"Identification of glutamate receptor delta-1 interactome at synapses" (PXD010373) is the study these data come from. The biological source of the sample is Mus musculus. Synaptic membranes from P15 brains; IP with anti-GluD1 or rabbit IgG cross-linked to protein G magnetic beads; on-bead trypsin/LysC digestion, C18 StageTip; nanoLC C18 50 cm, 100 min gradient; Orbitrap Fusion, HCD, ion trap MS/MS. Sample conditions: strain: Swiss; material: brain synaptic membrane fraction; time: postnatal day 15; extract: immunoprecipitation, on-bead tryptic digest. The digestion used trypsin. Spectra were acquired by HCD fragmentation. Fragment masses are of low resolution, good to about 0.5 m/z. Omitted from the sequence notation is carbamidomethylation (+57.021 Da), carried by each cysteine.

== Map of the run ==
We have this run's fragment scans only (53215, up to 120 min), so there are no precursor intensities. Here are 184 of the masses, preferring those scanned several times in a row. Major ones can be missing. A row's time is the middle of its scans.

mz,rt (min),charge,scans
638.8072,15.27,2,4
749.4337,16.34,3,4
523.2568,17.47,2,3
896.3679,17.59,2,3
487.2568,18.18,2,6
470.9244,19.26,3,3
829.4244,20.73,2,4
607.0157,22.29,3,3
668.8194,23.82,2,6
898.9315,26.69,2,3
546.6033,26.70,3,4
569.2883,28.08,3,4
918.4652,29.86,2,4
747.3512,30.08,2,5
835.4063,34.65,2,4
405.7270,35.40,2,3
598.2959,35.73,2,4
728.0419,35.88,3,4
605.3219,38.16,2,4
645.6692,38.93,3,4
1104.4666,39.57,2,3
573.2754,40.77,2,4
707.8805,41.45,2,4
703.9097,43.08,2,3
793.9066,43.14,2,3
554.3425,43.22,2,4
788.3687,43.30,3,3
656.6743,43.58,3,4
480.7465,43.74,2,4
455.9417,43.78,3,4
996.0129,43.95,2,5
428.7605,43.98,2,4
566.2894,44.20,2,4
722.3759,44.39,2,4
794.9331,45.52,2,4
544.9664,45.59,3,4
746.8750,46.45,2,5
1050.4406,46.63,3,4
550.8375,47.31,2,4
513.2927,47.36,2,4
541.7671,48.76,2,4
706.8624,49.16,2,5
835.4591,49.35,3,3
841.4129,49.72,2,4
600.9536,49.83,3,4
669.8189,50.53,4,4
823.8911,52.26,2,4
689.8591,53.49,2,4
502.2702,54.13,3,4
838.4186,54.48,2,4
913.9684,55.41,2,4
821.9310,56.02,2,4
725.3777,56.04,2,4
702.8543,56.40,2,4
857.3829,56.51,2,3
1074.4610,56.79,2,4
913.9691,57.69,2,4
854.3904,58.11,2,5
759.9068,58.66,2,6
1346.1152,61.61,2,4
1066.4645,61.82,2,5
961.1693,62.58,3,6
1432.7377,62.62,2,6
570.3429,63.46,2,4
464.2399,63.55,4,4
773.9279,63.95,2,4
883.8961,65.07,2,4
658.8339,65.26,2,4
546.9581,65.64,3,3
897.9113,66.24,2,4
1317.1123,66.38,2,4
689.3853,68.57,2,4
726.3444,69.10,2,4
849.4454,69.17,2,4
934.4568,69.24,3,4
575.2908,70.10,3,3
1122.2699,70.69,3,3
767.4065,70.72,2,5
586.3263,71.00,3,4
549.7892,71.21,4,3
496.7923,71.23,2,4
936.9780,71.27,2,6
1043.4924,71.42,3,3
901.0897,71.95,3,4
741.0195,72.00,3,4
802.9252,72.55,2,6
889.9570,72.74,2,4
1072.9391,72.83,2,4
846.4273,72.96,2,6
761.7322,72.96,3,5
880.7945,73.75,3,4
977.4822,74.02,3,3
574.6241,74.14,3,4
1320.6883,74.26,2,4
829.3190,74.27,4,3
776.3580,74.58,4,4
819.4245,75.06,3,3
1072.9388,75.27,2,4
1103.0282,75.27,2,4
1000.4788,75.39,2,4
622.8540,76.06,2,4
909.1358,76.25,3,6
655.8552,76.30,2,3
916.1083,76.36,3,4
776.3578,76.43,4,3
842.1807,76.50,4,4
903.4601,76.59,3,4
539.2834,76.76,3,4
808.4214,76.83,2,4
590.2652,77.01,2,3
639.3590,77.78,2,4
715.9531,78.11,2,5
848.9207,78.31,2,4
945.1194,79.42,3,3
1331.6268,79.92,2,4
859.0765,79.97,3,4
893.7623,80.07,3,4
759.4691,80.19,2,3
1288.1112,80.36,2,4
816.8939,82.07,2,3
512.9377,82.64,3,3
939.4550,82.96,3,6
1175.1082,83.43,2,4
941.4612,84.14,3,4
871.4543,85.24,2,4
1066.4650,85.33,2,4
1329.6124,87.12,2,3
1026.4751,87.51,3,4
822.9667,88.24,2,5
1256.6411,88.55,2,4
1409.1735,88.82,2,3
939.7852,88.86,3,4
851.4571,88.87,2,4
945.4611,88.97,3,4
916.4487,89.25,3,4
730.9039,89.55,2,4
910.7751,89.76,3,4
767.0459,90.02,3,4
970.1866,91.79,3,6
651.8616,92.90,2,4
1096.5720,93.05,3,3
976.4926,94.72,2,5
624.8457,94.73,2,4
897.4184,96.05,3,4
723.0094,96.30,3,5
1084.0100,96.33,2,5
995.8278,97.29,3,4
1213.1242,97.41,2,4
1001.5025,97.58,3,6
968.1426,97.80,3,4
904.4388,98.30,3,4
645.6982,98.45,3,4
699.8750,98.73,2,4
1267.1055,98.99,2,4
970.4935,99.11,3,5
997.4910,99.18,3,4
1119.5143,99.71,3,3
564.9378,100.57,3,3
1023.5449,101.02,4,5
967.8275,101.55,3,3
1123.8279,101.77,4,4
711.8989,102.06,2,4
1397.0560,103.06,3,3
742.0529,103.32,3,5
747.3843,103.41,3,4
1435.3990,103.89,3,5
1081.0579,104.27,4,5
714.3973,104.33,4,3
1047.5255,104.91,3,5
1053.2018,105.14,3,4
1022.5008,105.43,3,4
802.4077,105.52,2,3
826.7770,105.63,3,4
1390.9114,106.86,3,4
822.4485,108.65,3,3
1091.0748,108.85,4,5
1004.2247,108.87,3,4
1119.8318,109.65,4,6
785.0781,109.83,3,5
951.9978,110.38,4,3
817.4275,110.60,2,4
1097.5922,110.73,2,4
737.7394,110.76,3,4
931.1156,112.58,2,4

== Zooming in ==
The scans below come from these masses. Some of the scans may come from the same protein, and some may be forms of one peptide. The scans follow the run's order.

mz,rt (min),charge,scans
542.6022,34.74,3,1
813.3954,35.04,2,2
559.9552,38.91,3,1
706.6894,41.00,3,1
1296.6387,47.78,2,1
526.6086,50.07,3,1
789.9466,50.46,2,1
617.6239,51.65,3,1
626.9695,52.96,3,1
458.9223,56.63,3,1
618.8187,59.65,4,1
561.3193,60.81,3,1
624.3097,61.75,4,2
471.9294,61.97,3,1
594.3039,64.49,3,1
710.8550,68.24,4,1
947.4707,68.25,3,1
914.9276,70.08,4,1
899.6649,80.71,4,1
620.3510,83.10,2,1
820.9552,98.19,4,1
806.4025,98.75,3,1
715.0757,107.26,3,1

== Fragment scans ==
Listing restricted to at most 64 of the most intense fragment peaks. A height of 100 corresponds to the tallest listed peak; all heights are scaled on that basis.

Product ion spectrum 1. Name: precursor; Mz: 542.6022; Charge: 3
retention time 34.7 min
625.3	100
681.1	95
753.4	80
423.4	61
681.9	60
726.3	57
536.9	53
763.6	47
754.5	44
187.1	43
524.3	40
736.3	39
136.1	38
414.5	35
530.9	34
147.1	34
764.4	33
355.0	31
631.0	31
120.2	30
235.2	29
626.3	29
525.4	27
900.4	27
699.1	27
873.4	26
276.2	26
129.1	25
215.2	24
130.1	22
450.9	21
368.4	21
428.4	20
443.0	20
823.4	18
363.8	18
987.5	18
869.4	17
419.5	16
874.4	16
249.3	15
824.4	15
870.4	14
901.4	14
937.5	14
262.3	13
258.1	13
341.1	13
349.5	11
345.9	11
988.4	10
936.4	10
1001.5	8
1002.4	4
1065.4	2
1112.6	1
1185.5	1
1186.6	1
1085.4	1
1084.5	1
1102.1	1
Annotated peaks: 625.3 is y5 | 753.4 is y6 | 726.3 is b7 | 536.9 is precursor-H2O^3 | 754.5 is y6+i | 187.1 is a2 | 524.3 is y4 | 736.3 is y6-NH3 | 147.1 is y1 | 120.2 is imm. F | 626.3 is y5+i | 900.4 is y7 | 873.4 is b8 | 276.2 is y2 | 129.1 is y1-H2O | 215.2 is b2 | 450.9 is y7^2 | 428.4 is b8-H2O^2 | 363.8 is b7^2 | 987.5 is y8 | 874.4 is b8+i | 901.4 is y7+i | 258.1 is y2-H2O | 988.4 is y8+i | 1001.5 is b9 | 1002.4 is b9+i | 1185.5 is b11-H2O | 1084.5 is y9
Best match: VDRNGPSFQTTFEK
Probability: 0.99
From: Intermembrane lipid transfer protein VPS13C (Vps13c, Q8BX70)

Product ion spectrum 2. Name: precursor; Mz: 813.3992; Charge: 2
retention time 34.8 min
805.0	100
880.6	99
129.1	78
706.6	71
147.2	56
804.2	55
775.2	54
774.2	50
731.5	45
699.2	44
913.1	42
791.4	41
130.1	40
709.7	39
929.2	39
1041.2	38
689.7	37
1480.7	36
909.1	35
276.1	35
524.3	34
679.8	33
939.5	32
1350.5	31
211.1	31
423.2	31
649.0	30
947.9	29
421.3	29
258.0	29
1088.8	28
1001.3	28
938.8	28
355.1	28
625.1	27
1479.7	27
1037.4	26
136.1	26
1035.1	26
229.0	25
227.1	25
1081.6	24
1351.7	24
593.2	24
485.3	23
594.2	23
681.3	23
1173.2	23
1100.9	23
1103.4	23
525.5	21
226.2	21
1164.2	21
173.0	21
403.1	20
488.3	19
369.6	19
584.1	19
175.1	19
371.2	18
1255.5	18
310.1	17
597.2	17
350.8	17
The same neutral mass as scan 1, at another charge and at about the same time. The peaks in common include that scan's b9, y1, y2, y4 and y5.
Annotated peaks: 129.1 is y1-H2O | 706.6 is y12^2 | 147.2 is y1 | 804.2 is precursor-H2O^2 | 276.1 is y2 | 524.3 is y4 | 1350.5 is b12 | 423.2 is y3 | 258.0 is y2-H2O | 1001.3 is b9 | 625.1 is y5 | 1479.7 is b13 | 1351.7 is b12+i | 485.3 is b4 | 371.2 is b3 | 1255.5 is y11
Best match: VDRNGPSFQTTFEK
Probability: 0.99
From: Intermembrane lipid transfer protein VPS13C (Vps13c, Q8BX70)

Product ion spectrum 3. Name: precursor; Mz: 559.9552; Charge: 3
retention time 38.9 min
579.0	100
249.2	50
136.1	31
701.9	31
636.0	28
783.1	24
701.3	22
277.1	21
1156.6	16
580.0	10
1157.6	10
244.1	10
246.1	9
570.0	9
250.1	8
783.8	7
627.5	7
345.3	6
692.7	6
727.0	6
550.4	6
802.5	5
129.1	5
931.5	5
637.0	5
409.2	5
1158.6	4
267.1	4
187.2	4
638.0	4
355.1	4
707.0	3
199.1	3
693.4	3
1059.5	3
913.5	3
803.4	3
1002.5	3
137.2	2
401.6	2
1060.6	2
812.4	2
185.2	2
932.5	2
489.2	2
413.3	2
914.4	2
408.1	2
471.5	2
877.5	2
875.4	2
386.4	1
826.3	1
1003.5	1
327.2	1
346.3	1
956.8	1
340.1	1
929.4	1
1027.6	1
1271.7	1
Annotated peaks: 579.0 is y11^2 | 249.2 is a2 | 136.1 is imm. Y | 636.0 is y12^2 | 783.1 is y14^2 | 701.3 is y13^2 | 277.1 is b2 | 1156.6 is y11 | 1157.6 is y11+i | 244.1 is y2 | 570.0 is y11-H2O^2 | 345.3 is y3 | 802.5 is y7 | 129.1 is y1-H2O | 931.5 is y8 | 1059.5 is y10 | 913.5 is y8-H2O | 803.4 is y7+i | 1002.5 is y9 | 401.6 is y7^2 | 1060.6 is y10+i | 932.5 is y8+i | 914.4 is y8-H2O+i | 1003.5 is y9+i
Best match: LYMNPGAESELKTPK
Probability: 0.99
From: Intermembrane lipid transfer protein VPS13C (Vps13c, Q8BX70)

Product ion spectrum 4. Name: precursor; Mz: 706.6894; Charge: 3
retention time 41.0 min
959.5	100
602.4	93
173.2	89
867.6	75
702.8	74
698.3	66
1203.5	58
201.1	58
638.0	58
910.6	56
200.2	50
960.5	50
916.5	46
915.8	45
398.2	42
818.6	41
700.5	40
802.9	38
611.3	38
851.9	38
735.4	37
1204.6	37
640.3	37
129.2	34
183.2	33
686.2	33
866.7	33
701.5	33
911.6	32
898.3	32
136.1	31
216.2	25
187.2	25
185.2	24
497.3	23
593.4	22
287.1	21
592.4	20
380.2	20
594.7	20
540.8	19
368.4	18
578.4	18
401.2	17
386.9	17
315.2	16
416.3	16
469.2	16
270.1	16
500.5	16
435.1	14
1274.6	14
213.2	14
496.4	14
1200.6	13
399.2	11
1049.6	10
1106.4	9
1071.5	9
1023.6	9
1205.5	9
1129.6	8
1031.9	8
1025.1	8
Annotated peaks: 959.5 is y20^2 | 602.4 is y13^2 | 173.2 is a2 | 1203.5 is y13 | 201.1 is b2 | 638.0 is y14^2 | 398.2 is b4-H2O | 851.9 is y18^2 | 735.4 is y7 | 1204.6 is y13+i | 640.3 is y20^3 | 129.2 is y1-H2O | 593.4 is y13-H2O^2 | 287.1 is a3 | 368.4 is y7^2 | 315.2 is b3 | 416.3 is b4 | 1274.6 is y14 | 399.2 is b4-H2O+i | 1049.6 is y11 | 1106.4 is y12
Best match: TVNTVESLAPGGADAPGPAEHK
Probability: 0.90
From: OTU domain-containing protein 7A (Otud7a, Q8R554)

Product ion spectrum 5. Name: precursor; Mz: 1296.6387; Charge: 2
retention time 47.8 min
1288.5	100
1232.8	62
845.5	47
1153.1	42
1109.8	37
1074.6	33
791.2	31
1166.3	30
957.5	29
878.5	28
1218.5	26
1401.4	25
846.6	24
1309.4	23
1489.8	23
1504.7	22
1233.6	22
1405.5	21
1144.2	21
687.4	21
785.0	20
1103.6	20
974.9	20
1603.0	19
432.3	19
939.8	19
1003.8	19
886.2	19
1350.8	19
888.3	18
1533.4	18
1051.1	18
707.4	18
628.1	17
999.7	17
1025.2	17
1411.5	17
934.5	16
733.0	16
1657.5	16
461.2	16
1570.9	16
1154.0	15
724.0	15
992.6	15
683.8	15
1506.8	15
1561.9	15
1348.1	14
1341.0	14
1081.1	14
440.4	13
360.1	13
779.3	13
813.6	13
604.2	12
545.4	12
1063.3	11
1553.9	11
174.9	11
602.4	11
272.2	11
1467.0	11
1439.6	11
Annotated peaks: 1288.5 is precursor-NH3^2 | 845.5 is y8 | 1153.1 is y24^2 | 1109.8 is y23^2 | 957.5 is y9-NH3 | 1218.5 is y11 | 846.6 is y8+i | 1489.8 is b17 | 1103.6 is y10 | 432.3 is b5 | 934.5 is b11 | 461.2 is y4 | 1081.1 is y22^2 | 360.1 is y3 | 545.4 is b6
Best match: STVSGLTSGSGGLGNVDEEPTSVTGRK
Probability: 0.90
From: Bridge-like lipid transfer protein family member 1 (Bltp1, A2AAE1)

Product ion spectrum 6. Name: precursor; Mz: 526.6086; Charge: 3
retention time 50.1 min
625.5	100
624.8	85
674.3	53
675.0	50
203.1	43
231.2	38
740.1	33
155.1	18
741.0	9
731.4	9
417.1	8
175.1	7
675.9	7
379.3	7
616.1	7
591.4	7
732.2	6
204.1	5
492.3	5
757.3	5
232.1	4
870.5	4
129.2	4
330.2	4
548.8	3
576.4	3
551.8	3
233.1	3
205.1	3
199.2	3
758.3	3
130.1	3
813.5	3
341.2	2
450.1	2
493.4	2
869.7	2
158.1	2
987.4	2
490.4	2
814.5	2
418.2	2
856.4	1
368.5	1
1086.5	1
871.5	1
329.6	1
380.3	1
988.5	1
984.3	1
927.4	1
Annotated peaks: 624.8 is y11^2 | 674.3 is y12^2 | 203.1 is a2 | 231.2 is b2 | 740.1 is y13^2 | 731.4 is y13-NH3^2 or y13-H2O^2 | 175.1 is y1 | 379.3 is y3 | 591.4 is y5 | 492.3 is y4 | 330.2 is b3 | 576.4 is y10^2 | 493.4 is y4+i | 987.4 is b9 | 380.3 is y3+i | 988.5 is b9+i
Best match: VMVPSRDSDVIGFR
Probability: 0.99
From: Intermembrane lipid transfer protein VPS13C (Vps13c, Q8BX70)

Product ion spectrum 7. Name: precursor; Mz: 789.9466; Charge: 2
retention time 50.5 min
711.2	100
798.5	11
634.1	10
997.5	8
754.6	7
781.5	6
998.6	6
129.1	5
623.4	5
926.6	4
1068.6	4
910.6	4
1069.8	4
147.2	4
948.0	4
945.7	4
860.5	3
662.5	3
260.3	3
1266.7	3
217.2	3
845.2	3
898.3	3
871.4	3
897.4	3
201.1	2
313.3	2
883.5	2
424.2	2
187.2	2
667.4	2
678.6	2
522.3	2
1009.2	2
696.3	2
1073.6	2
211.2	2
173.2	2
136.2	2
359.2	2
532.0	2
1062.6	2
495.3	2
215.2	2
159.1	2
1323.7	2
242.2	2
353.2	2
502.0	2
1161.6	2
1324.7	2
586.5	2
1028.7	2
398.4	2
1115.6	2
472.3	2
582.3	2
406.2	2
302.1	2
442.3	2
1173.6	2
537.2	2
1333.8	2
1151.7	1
Annotated peaks: 711.2 is y14^2 | 798.5 is y7 | 634.1 is y12^2 | 997.5 is y9 | 754.6 is y15^2 | 998.6 is y9+i | 129.1 is y1-H2O | 926.6 is y8 | 1068.6 is y10 | 147.2 is y1 | 860.5 is b10-H2O | 662.5 is y13^2 | 260.3 is y2 | 1266.7 is y12 | 313.3 is b4 | 359.2 is y3 | 159.1 is b2 | 1323.7 is y13 | 242.2 is y2-H2O | 1324.7 is y13+i
Best match: ASPGPTAAQPTQLVLK
Probability: 0.99
From: OTU domain-containing protein 7A (Otud7a, Q8R554)

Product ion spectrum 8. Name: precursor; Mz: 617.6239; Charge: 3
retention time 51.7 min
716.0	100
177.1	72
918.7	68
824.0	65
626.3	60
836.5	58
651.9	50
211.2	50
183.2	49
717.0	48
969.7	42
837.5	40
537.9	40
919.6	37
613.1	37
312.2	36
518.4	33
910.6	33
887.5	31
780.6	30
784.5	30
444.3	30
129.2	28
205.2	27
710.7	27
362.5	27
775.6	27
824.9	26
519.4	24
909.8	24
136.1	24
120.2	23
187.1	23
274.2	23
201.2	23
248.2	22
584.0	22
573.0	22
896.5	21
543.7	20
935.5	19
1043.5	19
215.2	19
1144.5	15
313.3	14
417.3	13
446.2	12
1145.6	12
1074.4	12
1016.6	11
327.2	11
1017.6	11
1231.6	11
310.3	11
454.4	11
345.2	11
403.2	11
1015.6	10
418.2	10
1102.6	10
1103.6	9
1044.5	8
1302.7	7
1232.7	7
Annotated peaks: 716.0 is y13^2 | 177.1 is a2 | 824.0 is y15^2 | 651.9 is y11^2 | 211.2 is b4^2 | 780.6 is y14^2 | 205.2 is b2 | 136.1 is imm. Y | 120.2 is imm. F | 187.1 is b2-H2O | 274.2 is b3-H2O | 573.0 is y9^2 | 896.5 is y7 | 1043.5 is y8 | 1144.5 is y9 | 1145.6 is y9+i | 1231.6 is y10 | 345.2 is b8-H2O^2 | 403.2 is b4-H2O | 1044.5 is y8+i | 1302.7 is y11 | 1232.7 is y10+i
Best match: GFSEGAASTFDYSLKDR
Probability: 0.99
From: Intermembrane lipid transfer protein VPS13C (Vps13c, Q8BX70)

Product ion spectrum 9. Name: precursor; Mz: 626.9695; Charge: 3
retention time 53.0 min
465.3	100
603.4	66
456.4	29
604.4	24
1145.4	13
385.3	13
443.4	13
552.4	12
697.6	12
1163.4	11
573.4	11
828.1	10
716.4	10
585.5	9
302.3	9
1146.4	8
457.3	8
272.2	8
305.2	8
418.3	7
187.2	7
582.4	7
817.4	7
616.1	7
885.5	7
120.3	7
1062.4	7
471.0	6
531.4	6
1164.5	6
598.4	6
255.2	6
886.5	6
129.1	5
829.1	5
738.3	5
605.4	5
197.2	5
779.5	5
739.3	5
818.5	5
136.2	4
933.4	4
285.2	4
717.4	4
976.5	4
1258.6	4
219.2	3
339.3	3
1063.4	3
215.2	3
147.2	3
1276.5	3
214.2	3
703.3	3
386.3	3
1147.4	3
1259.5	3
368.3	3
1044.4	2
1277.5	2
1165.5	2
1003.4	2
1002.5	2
Annotated peaks: 465.3 is y8-H2O^2 or y8-NH3^2 | 603.4 is y5 | 456.4 is y4 | 604.4 is y5+i | 1145.4 is b11-H2O | 385.3 is y3 | 1163.4 is b11 | 573.4 is b11-H2O^2 | 716.4 is y6 | 302.3 is y5^2 | 1146.4 is b11-H2O+i | 457.3 is y4+i | 272.2 is y2 | 582.4 is b11^2 | 817.4 is y7 | 1062.4 is b10 | 1164.5 is b11+i | 255.2 is y2-NH3 | 818.5 is y7+i | 136.2 is imm. Y | 933.4 is b9 | 717.4 is y6+i | 1258.6 is b12-H2O | 1063.4 is b10+i | 1276.5 is b12 | 703.3 is b7 | 386.3 is y3+i | 368.3 is y3-NH3 | 1044.4 is b10-H2O | 1277.5 is b12+i
Best match: GGSSYNHETETIFALPR
Probability: 0.99
From: Bridge-like lipid transfer protein family member 1 (Bltp1, A2AAE1)

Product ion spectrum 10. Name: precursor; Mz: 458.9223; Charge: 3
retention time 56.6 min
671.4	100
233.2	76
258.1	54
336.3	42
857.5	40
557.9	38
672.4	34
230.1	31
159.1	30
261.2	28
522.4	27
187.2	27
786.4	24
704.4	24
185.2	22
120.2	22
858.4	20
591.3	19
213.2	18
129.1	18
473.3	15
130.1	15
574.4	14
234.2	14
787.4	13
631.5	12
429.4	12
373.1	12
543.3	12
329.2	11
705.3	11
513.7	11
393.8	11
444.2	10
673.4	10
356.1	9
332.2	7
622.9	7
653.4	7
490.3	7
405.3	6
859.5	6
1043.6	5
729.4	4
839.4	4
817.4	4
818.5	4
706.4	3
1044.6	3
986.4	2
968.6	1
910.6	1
Annotated peaks: 671.4 is y6 | 233.2 is a2 | 336.3 is y6^2 | 857.5 is y8 | 557.9 is y10^2 | 672.4 is y6+i | 159.1 is imm. W | 261.2 is b2 | 522.4 is y9^2 | 786.4 is y7 | 704.4 is b6 | 120.2 is imm. F | 858.4 is y8+i | 129.1 is y1-H2O | 473.3 is y4 | 574.4 is y5 | 787.4 is y7+i | 631.5 is y11^2 | 429.4 is y8^2 | 705.3 is b6+i | 513.7 is y9-NH3^2 or y9-H2O^2 | 393.8 is y7^2 | 332.2 is b3 | 653.4 is y6-H2O | 490.3 is a4 | 1043.6 is y9 | 839.4 is y8-H2O | 1044.6 is y9+i
Best match: LFAWADPTGIRK
Probability: 0.99
From: Intermembrane lipid transfer protein VPS13C (Vps13c, Q8BX70)

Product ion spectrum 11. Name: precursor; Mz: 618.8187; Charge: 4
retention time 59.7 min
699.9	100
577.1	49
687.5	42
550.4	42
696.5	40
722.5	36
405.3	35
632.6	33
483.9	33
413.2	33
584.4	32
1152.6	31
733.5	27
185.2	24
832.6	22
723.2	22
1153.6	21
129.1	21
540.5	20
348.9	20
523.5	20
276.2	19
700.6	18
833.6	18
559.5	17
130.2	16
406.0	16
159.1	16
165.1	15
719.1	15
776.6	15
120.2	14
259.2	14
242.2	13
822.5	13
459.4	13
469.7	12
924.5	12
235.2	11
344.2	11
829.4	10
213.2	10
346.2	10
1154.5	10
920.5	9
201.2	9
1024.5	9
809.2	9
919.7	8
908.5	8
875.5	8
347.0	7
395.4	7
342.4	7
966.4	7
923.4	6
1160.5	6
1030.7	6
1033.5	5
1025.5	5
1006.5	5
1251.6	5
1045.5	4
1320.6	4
Annotated peaks: 577.1 is y10^2 | 687.5 is y18^3 | 696.5 is y6 | 405.3 is y7^2 | 483.9 is b8^2 | 413.2 is b3 | 1152.6 is y10 | 733.5 is y19^3 | 832.6 is b14^2 | 1153.6 is y10+i | 129.1 is y1-H2O | 540.5 is b9^2 | 348.9 is y6^2 | 276.2 is b2 | 700.6 is b12-H2O^2 | 559.5 is y5 | 120.2 is imm. F | 259.2 is b2-NH3 | 822.5 is y14^2 | 924.5 is y8 | 829.4 is b7 | 201.2 is y2-NH3 | 966.4 is b8 | 1030.7 is y18^2 | 1320.6 is b11
Best match: FQHPSTMHILQPMDIHVELAK
Probability: 0.99
From: Intermembrane lipid transfer protein VPS13C (Vps13c, Q8BX70)

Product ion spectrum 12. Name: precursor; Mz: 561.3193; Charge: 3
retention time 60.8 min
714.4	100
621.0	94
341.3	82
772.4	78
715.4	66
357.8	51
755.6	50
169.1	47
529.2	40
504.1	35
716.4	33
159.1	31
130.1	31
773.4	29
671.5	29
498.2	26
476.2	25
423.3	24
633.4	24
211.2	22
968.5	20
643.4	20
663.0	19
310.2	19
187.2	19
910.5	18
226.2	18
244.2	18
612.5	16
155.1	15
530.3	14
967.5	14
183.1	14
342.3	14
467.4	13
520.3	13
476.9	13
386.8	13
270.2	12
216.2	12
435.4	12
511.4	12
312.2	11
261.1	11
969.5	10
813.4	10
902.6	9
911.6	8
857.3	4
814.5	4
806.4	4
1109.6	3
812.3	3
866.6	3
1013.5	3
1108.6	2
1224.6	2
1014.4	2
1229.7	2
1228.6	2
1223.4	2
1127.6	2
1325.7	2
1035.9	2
Annotated peaks: 714.4 is y6 | 341.3 is y3 or b3 | 772.4 is b7 | 357.8 is y6^2 | 529.2 is b5 | 159.1 is imm. W | 130.1 is y1-NH3 | 773.4 is b7+i | 671.5 is y12^2 or b12^2 | 211.2 is b2-NH3 | 968.5 is b9 | 910.5 is y8 | 226.2 is y2-H2O | 244.2 is y2 | 530.3 is b5+i | 967.5 is y9 | 386.8 is b7^2 | 435.4 is b8^2 | 511.4 is b5-H2O | 969.5 is b9+i | 813.4 is y7 | 911.6 is y8+i | 814.5 is y7+i | 1228.6 is b11
Best match: RALSTWGPVPYLPPK
Probability: 0.99
From: Bridge-like lipid transfer protein family member 1 (Bltp1, A2AAE1)

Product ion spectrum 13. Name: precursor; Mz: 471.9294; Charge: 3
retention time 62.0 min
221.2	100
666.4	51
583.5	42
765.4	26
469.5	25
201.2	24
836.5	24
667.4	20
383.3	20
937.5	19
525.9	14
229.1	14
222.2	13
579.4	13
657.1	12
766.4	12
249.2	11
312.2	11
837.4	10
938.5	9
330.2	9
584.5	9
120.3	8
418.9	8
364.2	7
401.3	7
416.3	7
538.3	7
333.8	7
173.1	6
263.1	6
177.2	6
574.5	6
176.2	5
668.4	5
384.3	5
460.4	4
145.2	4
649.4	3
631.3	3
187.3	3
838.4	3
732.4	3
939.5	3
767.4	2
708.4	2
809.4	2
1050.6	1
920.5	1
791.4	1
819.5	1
Annotated peaks: 221.2 is a2 | 666.4 is y5 | 583.5 is y10^2 | 765.4 is y6 | 469.5 is y8^2 | 836.5 is y7 | 667.4 is y5+i | 383.3 is y6^2 | 937.5 is y8 | 525.9 is y9^2 | 579.4 is y4 | 657.1 is y11^2 | 766.4 is y6+i | 249.2 is b2 | 837.4 is y7+i | 938.5 is y8+i | 120.3 is imm. F | 418.9 is y7^2 | 364.2 is b3 | 416.3 is y3 | 333.8 is y5^2 | 574.5 is y10-H2O^2 | 460.4 is y8-H2O^2 | 631.3 is b6-H2O | 1050.6 is y9
Best match: TFDLTAVSYLRK
Probability: 0.99
From: Intermembrane lipid transfer protein VPS13C (Vps13c, Q8BX70)

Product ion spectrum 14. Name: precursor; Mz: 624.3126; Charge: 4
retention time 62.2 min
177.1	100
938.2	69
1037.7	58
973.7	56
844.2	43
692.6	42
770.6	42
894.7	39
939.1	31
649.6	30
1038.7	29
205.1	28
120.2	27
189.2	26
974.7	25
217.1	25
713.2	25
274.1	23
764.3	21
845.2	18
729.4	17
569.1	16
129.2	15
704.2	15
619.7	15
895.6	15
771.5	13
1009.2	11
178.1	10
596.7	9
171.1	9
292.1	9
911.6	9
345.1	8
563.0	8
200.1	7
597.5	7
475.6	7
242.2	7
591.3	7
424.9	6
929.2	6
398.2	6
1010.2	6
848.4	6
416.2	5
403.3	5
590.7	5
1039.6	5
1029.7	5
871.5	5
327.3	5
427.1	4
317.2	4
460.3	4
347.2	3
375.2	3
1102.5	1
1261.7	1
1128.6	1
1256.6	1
Against scan 8, the neutral mass is about 643.37 Da heavier. The peaks in common include that scan's b2. Moved by the same mass, divided by the ion's charge: that scan's y9^2 to 894.7 (y15^2 here), y11^2 to 973.7 (y17^2 here), y13^2 to 1037.7 (y19^2 here).
Annotated peaks: 177.1 is a2 | 938.2 is y16^2 | 1037.7 is y19^2 | 973.7 is y17^2 | 844.2 is y14^2 | 770.6 is y13^2 | 894.7 is y15^2 | 649.6 is y17^3 | 205.1 is b2 | 120.2 is imm. F | 713.2 is y12^2 | 274.1 is b3-H2O | 764.3 is y21^3 | 729.4 is y20-H2O^3 or y20-NH3^3 | 129.2 is y1-H2O | 704.2 is y12-H2O^2 | 1009.2 is y18^2 | 596.7 is y15^3 | 292.1 is b3 | 563.0 is y14^3 | 591.3 is y5 | 403.3 is b4-H2O | 460.3 is b5-H2O | 347.2 is y3 | 1261.7 is y11
Best match: GFSEGAASTFDYSLKDRAPFTVK
Probability: 0.99
From: Intermembrane lipid transfer protein VPS13C (Vps13c, Q8BX70)

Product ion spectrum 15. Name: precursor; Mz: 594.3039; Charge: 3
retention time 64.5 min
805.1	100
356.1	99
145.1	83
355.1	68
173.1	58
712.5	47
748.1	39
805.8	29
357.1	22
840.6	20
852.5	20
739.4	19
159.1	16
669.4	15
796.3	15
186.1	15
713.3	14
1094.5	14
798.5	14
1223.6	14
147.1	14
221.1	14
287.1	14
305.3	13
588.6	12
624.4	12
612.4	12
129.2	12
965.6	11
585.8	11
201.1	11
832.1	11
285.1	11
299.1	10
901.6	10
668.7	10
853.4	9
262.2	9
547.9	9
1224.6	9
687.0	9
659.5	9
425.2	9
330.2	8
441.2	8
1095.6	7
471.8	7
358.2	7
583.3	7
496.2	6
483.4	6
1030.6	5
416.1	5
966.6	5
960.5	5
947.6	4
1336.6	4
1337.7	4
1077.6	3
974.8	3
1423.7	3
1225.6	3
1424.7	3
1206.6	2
Annotated peaks: 805.1 is y14^2 | 145.1 is a2 | 173.1 is b2 | 712.5 is y12^2 | 748.1 is y13^2 | 840.6 is y15^2 | 852.5 is y7 | 739.4 is y6 | 796.3 is y14-NH3^2 or y14-H2O^2 | 1094.5 is y9 | 1223.6 is y10 | 147.1 is y1 | 287.1 is b3 | 588.6 is precursor-H2O^3 | 624.4 is y5 | 612.4 is y10^2 | 965.6 is y8 | 668.7 is y11^2 | 853.4 is y7+i | 262.2 is y2 | 547.9 is y9^2 | 1224.6 is y10+i | 425.2 is y3 | 330.2 is a4 | 1095.6 is y9+i | 358.2 is b4 | 496.2 is y4 | 483.4 is y8^2 | 966.6 is y8+i | 947.6 is y8-H2O | 1336.6 is y11 | 1337.7 is y11+i | 1077.6 is y9-NH3 | 1423.7 is y12 | 1424.7 is y12+i | 1206.6 is y10-NH3
Best match: TANASLEEIIDKAYDK
Probability: 0.99
From: Intermembrane lipid transfer protein VPS13C (Vps13c, Q8BX70)

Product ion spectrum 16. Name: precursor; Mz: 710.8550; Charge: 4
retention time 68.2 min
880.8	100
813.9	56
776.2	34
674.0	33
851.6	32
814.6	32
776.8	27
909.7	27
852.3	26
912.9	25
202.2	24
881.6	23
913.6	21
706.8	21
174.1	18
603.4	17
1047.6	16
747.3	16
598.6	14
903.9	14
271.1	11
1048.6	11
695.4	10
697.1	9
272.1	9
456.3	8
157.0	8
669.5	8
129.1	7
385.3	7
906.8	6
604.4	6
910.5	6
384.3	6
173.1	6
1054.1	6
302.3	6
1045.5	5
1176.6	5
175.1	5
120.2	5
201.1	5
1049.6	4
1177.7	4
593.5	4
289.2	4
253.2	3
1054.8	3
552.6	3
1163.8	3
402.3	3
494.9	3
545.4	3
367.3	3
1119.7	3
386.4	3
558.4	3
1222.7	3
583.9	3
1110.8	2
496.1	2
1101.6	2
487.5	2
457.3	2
Annotated peaks: 880.8 is y24^3 | 813.9 is y22^3 | 776.2 is y21^3 | 851.6 is y23^3 | 909.7 is y25^3 | 202.2 is b2 | 174.1 is a2 | 603.4 is y5 | 1047.6 is y9 | 747.3 is y20^3 | 271.1 is b3-H2O | 1048.6 is y9+i | 456.3 is y4 | 604.4 is y5+i | 384.3 is b4-H2O | 1176.6 is y10 | 120.2 is imm. F | 1177.7 is y10+i | 289.2 is b3 | 402.3 is b4 | 367.3 is y3-H2O | 1119.7 is b21^2 | 457.3 is y4+i
Best match: NSSLLSGFRGGSSYNHETETIFALPR
Probability: 0.99
From: Bridge-like lipid transfer protein family member 1 (Bltp1, A2AAE1)

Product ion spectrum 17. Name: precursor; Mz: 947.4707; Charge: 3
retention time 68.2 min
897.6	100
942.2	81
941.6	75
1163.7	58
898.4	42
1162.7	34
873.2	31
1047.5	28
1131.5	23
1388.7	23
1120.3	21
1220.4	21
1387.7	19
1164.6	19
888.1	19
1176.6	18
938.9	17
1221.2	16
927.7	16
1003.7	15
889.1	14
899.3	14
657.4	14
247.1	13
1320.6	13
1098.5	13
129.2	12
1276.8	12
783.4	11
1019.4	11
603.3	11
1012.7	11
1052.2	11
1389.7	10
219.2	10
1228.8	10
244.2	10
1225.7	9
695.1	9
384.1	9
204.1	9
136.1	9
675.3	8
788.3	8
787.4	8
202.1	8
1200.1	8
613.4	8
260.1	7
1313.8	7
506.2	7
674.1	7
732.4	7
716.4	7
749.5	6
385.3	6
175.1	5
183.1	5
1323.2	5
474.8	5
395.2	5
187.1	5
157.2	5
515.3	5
The same neutral mass as scan 16, at another charge and at about the same time. Shared peaks include scan 16's b2, y5, y9 and y10.
Annotated peaks: 897.6 is b17^2 | 941.6 is precursor-H2O^3 | 1163.7 is y21^2 or b12 | 1047.5 is y9 | 1120.3 is y20^2 | 1220.4 is y22^2 | 1176.6 is y10 | 938.9 is b18-H2O^2 | 1003.7 is b19-H2O^2 | 657.4 is y11^2 | 1320.6 is y24^2 | 1019.4 is b10 | 603.3 is y5 | 1012.7 is b19^2 | 1228.8 is b23^2 | 384.1 is b4-H2O | 136.1 is imm. Y | 675.3 is b19^3 | 788.3 is b8-H2O | 202.1 is b2 | 1313.8 is y11 | 716.4 is y6 | 175.1 is y1 | 157.2 is y1-H2O | 515.3 is b5
Best match: NSSLLSGFRGGSSYNHETETIFALPR
Probability: 0.99
From: Bridge-like lipid transfer protein family member 1 (Bltp1, A2AAE1)

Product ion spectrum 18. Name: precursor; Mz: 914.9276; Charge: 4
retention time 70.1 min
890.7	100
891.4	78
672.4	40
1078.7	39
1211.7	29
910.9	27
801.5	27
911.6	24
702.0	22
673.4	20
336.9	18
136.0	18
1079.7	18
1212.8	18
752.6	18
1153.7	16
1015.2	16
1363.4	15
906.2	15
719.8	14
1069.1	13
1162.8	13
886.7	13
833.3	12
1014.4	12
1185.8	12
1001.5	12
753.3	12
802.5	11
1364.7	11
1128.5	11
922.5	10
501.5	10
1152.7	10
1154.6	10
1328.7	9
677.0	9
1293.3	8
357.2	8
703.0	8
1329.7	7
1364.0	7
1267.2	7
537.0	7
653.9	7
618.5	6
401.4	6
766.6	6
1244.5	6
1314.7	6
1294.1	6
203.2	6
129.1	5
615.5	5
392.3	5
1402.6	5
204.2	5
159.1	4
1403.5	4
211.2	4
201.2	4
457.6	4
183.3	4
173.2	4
Annotated peaks: 890.7 is precursor-H3PO4^4 | 672.4 is y6 | 1078.7 is y20^2 | 1211.7 is b22^2 | 801.5 is y7 | 702.0 is b12^2 | 673.4 is y6+i | 336.9 is y6^2 | 136.0 is imm. Y | 752.6 is y21^3 | 1363.4 is b25-H2O^2 | 1162.8 is b22-H3PO4^2 | 1014.4 is y18^2 | 1185.8 is y22^2 | 1001.5 is y9 | 802.5 is y7+i | 1128.5 is y21^2 | 501.5 is y9^2 | 1328.7 is b24^2 | 677.0 is y18^3 | 1293.3 is b23^2 | 357.2 is b4-H3PO4 | 1267.2 is y23^2 | 537.0 is y10^2 | 401.4 is y7^2 | 766.6 is b15-H3PO4^2 | 1244.5 is b23-H3PO4^2 | 1314.7 is y24-H2O^2 | 203.2 is a2 | 129.1 is y1-H2O | 1402.6 is b12
Best match: VMGS(ph)PEKSDIYDVGAGQHLELDYASLEPSRQGK
Probability: 0.65
Close rivals: VMGSPEKS(ph)DIYDVGAGQHLELDYASLEPSRQGK, probability 0.10; something unlisted, probability 0.25
Localization is not certain.
From: Intermembrane lipid transfer protein VPS13C (Vps13c, Q8BX70), if the peptide is right

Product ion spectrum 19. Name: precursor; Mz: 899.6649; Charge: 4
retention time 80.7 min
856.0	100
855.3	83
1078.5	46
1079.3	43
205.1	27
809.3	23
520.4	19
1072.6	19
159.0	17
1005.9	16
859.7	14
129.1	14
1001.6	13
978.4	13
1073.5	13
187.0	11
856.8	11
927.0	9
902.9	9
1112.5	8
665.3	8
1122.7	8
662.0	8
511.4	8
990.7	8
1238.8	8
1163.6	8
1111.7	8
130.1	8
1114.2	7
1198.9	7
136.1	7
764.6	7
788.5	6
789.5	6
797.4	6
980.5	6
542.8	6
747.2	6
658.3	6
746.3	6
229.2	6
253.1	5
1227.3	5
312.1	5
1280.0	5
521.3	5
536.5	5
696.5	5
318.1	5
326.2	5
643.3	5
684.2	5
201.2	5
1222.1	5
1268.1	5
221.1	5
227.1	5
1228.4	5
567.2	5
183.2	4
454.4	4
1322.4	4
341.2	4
Annotated peaks: nothing assigned
Best match: unassigned

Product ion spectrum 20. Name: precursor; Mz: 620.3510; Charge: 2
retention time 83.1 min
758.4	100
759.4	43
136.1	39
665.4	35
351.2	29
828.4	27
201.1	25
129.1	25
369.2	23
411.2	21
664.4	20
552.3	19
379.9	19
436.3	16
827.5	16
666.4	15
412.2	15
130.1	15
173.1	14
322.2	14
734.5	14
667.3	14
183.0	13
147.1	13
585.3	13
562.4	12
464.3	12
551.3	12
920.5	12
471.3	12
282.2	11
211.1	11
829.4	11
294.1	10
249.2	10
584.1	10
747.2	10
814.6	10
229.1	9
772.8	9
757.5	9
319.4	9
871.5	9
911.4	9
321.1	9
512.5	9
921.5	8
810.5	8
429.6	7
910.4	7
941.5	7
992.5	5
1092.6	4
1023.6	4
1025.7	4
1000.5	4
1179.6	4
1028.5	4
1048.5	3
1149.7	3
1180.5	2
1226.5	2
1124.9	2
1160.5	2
Annotated peaks: 758.4 is y8 | 759.4 is y8+i | 351.2 is b4-H2O | 129.1 is y1-H2O | 369.2 is b4 | 379.9 is y8^2 | 436.3 is y9^2 | 183.0 is a2 | 147.1 is y1 | 562.4 is y6 | 464.3 is b5-H2O | 282.2 is b3 | 211.1 is b2 | 871.5 is y9 | 941.5 is y10-NH3 | 992.5 is b11
Best match: (pyro)-QVASIPVLSGGTK
Probability: 0.99
From: Intermembrane lipid transfer protein VPS13C (Vps13c, Q8BX70)

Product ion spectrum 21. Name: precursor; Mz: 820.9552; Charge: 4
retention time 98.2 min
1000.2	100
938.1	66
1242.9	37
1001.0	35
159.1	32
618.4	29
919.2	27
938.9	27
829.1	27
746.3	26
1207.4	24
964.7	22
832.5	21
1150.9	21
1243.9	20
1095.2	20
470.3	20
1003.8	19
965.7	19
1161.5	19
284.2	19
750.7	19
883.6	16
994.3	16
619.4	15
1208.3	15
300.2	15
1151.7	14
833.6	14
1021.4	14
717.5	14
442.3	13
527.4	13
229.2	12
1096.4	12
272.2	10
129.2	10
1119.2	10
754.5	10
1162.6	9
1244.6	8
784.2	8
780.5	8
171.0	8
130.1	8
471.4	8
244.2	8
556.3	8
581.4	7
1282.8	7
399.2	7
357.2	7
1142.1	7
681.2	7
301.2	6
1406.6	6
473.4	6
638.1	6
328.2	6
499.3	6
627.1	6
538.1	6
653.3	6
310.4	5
Annotated peaks: 1000.2 is y27^3 | 938.1 is y26^3 | 1242.9 is y22^2 | 159.1 is imm. W | 618.4 is y5 | 919.2 is y25^3 | 829.1 is y22^3 | 1207.4 is y21^2 | 832.5 is y7 | 1150.9 is y20^2 | 1095.2 is b21-H2O^2 | 470.3 is b4 | 1161.5 is y10 | 284.2 is b3 | 619.4 is y5+i | 833.6 is y7+i | 717.5 is y6 | 442.3 is a4 | 527.4 is b5 | 229.2 is y2-NH3 | 129.2 is y1-H2O | 1162.6 is y10+i | 780.5 is b8-NH3 | 171.0 is b2 | 471.4 is b4+i | 556.3 is a6 | 581.4 is y10^2 | 1282.8 is b24^2 | 399.2 is b8^2 | 357.2 is y3-NH3 | 681.2 is b7-NH3 | 1406.6 is y26^2 | 473.4 is y8^2 | 638.1 is y11^2 | 499.3 is a5 | 538.1 is y9^2
Best match: LGIWGGNVALDNLQIKENALSELDVPFKVK
Probability: 0.99
From: Intermembrane lipid transfer protein VPS13C (Vps13c, Q8BX70)

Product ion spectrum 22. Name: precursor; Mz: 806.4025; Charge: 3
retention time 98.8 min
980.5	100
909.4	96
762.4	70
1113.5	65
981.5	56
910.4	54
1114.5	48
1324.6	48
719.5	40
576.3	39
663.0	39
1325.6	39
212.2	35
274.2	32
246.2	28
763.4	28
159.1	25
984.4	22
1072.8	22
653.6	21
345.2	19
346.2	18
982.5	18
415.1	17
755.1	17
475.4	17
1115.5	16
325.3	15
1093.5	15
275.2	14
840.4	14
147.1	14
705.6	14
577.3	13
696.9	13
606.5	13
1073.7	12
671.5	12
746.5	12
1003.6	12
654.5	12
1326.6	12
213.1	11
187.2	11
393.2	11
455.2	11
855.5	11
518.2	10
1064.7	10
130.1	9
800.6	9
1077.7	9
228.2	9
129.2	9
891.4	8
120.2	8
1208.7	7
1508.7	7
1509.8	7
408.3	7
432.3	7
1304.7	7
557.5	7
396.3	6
Annotated peaks: 980.5 is y8 | 909.4 is y7 | 762.4 is y6 | 1113.5 is b9 | 981.5 is y8+i | 910.4 is y7+i | 1114.5 is b9+i | 1324.6 is b11 | 719.5 is b12^2 | 576.3 is y5 | 663.0 is b11^2 | 1325.6 is b11+i | 274.2 is b2 | 246.2 is a2 | 763.4 is y6+i | 159.1 is imm. W | 984.4 is b8 | 1072.8 is y18^2 | 345.2 is b3 | 346.2 is y3 | 755.1 is b13^2 | 475.4 is y4 | 1093.5 is y9 | 147.1 is y1 | 577.3 is y5+i | 455.2 is y7^2 | 855.5 is b7 | 130.1 is y1-NH3 | 800.6 is precursor-H2O^3 | 129.2 is y1-H2O or y2-H2O^2 | 891.4 is y7-H2O | 120.2 is imm. F | 1508.7 is b13 | 1509.8 is b13+i | 1304.7 is y11 | 557.5 is b9^2
Best match: SWALFHLEEPNIAFWTEAQK
Probability: 0.99
From: Bridge-like lipid transfer protein family member 1 (Bltp1, A2AAE1)

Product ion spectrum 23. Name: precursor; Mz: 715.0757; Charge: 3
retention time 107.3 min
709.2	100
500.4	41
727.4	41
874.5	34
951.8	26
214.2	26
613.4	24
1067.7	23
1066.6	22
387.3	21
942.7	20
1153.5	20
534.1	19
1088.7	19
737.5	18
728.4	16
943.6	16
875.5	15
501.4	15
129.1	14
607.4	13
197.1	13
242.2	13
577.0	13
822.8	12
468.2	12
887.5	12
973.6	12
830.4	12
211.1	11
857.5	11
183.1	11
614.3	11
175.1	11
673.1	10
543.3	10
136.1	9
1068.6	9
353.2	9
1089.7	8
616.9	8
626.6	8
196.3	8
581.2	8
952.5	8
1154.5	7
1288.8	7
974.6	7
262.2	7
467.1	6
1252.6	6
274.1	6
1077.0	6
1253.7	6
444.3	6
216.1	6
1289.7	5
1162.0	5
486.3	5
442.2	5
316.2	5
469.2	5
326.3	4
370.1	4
Annotated peaks: 500.4 is y4 | 727.4 is y6 or b6 | 874.5 is y7 | 951.8 is y16^2 | 214.2 is a2 | 613.4 is y5 | 387.3 is y3 | 942.7 is y16-H2O^2 | 1088.7 is y9 | 875.5 is y7+i | 501.4 is y4+i | 242.2 is b2 | 577.0 is b10-H2O^2 | 822.8 is b14^2 | 468.2 is b4-NH3 | 887.5 is y15^2 | 973.6 is y8 | 830.4 is y14^2 | 857.5 is y7-NH3 | 614.3 is y5+i | 175.1 is y1 | 353.2 is b3-NH3 | 1089.7 is y9+i | 581.2 is b5-NH3 | 1288.8 is y11 | 974.6 is y8+i | 1252.6 is b11-NH3 | 274.1 is y2 | 1253.7 is b11-NH3+i | 1289.7 is y11+i | 469.2 is b4-NH3+i | 370.1 is b3
Best match: QIQDLEKSLDVFNIILVR
Probability: 0.99
From: Intermembrane lipid transfer protein VPS13C (Vps13c, Q8BX70)

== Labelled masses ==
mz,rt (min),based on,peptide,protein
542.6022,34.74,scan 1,VDRNGPSFQTTFEK,Vps13c
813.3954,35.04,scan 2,VDRNGPSFQTTFEK,Vps13c
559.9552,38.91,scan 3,LYMNPGAESELKTPK,Vps13c
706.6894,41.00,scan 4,TVNTVESLAPGGADAPGPAEHK,Otud7a
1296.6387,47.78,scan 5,STVSGLTSGSGGLGNVDEEPTSVTGRK,Bltp1
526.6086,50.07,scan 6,VMVPSRDSDVIGFR,Vps13c
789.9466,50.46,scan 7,ASPGPTAAQPTQLVLK,Otud7a
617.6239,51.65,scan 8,GFSEGAASTFDYSLKDR,Vps13c
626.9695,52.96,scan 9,GGSSYNHETETIFALPR,Bltp1
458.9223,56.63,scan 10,LFAWADPTGIRK,Vps13c
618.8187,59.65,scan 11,FQHPSTMHILQPMDIHVELAK,Vps13c
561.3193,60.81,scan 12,RALSTWGPVPYLPPK,Bltp1
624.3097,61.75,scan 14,GFSEGAASTFDYSLKDRAPFTVK,Vps13c
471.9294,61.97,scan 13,TFDLTAVSYLRK,Vps13c
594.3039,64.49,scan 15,TANASLEEIIDKAYDK,Vps13c
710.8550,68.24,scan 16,NSSLLSGFRGGSSYNHETETIFALPR,Bltp1
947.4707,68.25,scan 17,NSSLLSGFRGGSSYNHETETIFALPR,Bltp1
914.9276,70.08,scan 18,VMGS(ph)PEKSDIYDVGAGQHLELDYASLEPSRQGK (uncertain),"Vps13c, if the peptide is right"
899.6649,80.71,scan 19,unlabelled,-
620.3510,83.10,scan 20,(pyro)-QVASIPVLSGGTK,Vps13c
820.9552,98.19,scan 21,LGIWGGNVALDNLQIKENALSELDVPFKVK,Vps13c
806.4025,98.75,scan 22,SWALFHLEEPNIAFWTEAQK,Bltp1
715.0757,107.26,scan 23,QIQDLEKSLDVFNIILVR,Vps13c

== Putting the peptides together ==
- Scans 1, 2, 3, 6, 8, 10, 11, 13, 14, 15, 20, 21 and 23: 12 peptides of Intermembrane lipid transfer protein VPS13C (Vps13c, Q8BX70). These scans cover residues 29-58, 305-319, 428-445, 732-747, 771-791, 845-857, 949-960, 997-1010, 1070-1083, 2400-2422 and 3003-3014 of its 3748 residues. Scan 18 may belong here too.
- Scans 4 and 7: 2 peptides of OTU domain-containing protein 7A (Otud7a, Q8R554). These scans cover residues 710-725 and 826-847 of its 926 residues.
- Scans 5, 9, 12, 16, 17 and 22: 5 peptides of Bridge-like lipid transfer protein family member 1 (Bltp1, A2AAE1). These scans cover residues 4172-4198, 4589-4603, 4677-4696 and 4789-4814 of its 5005 residues.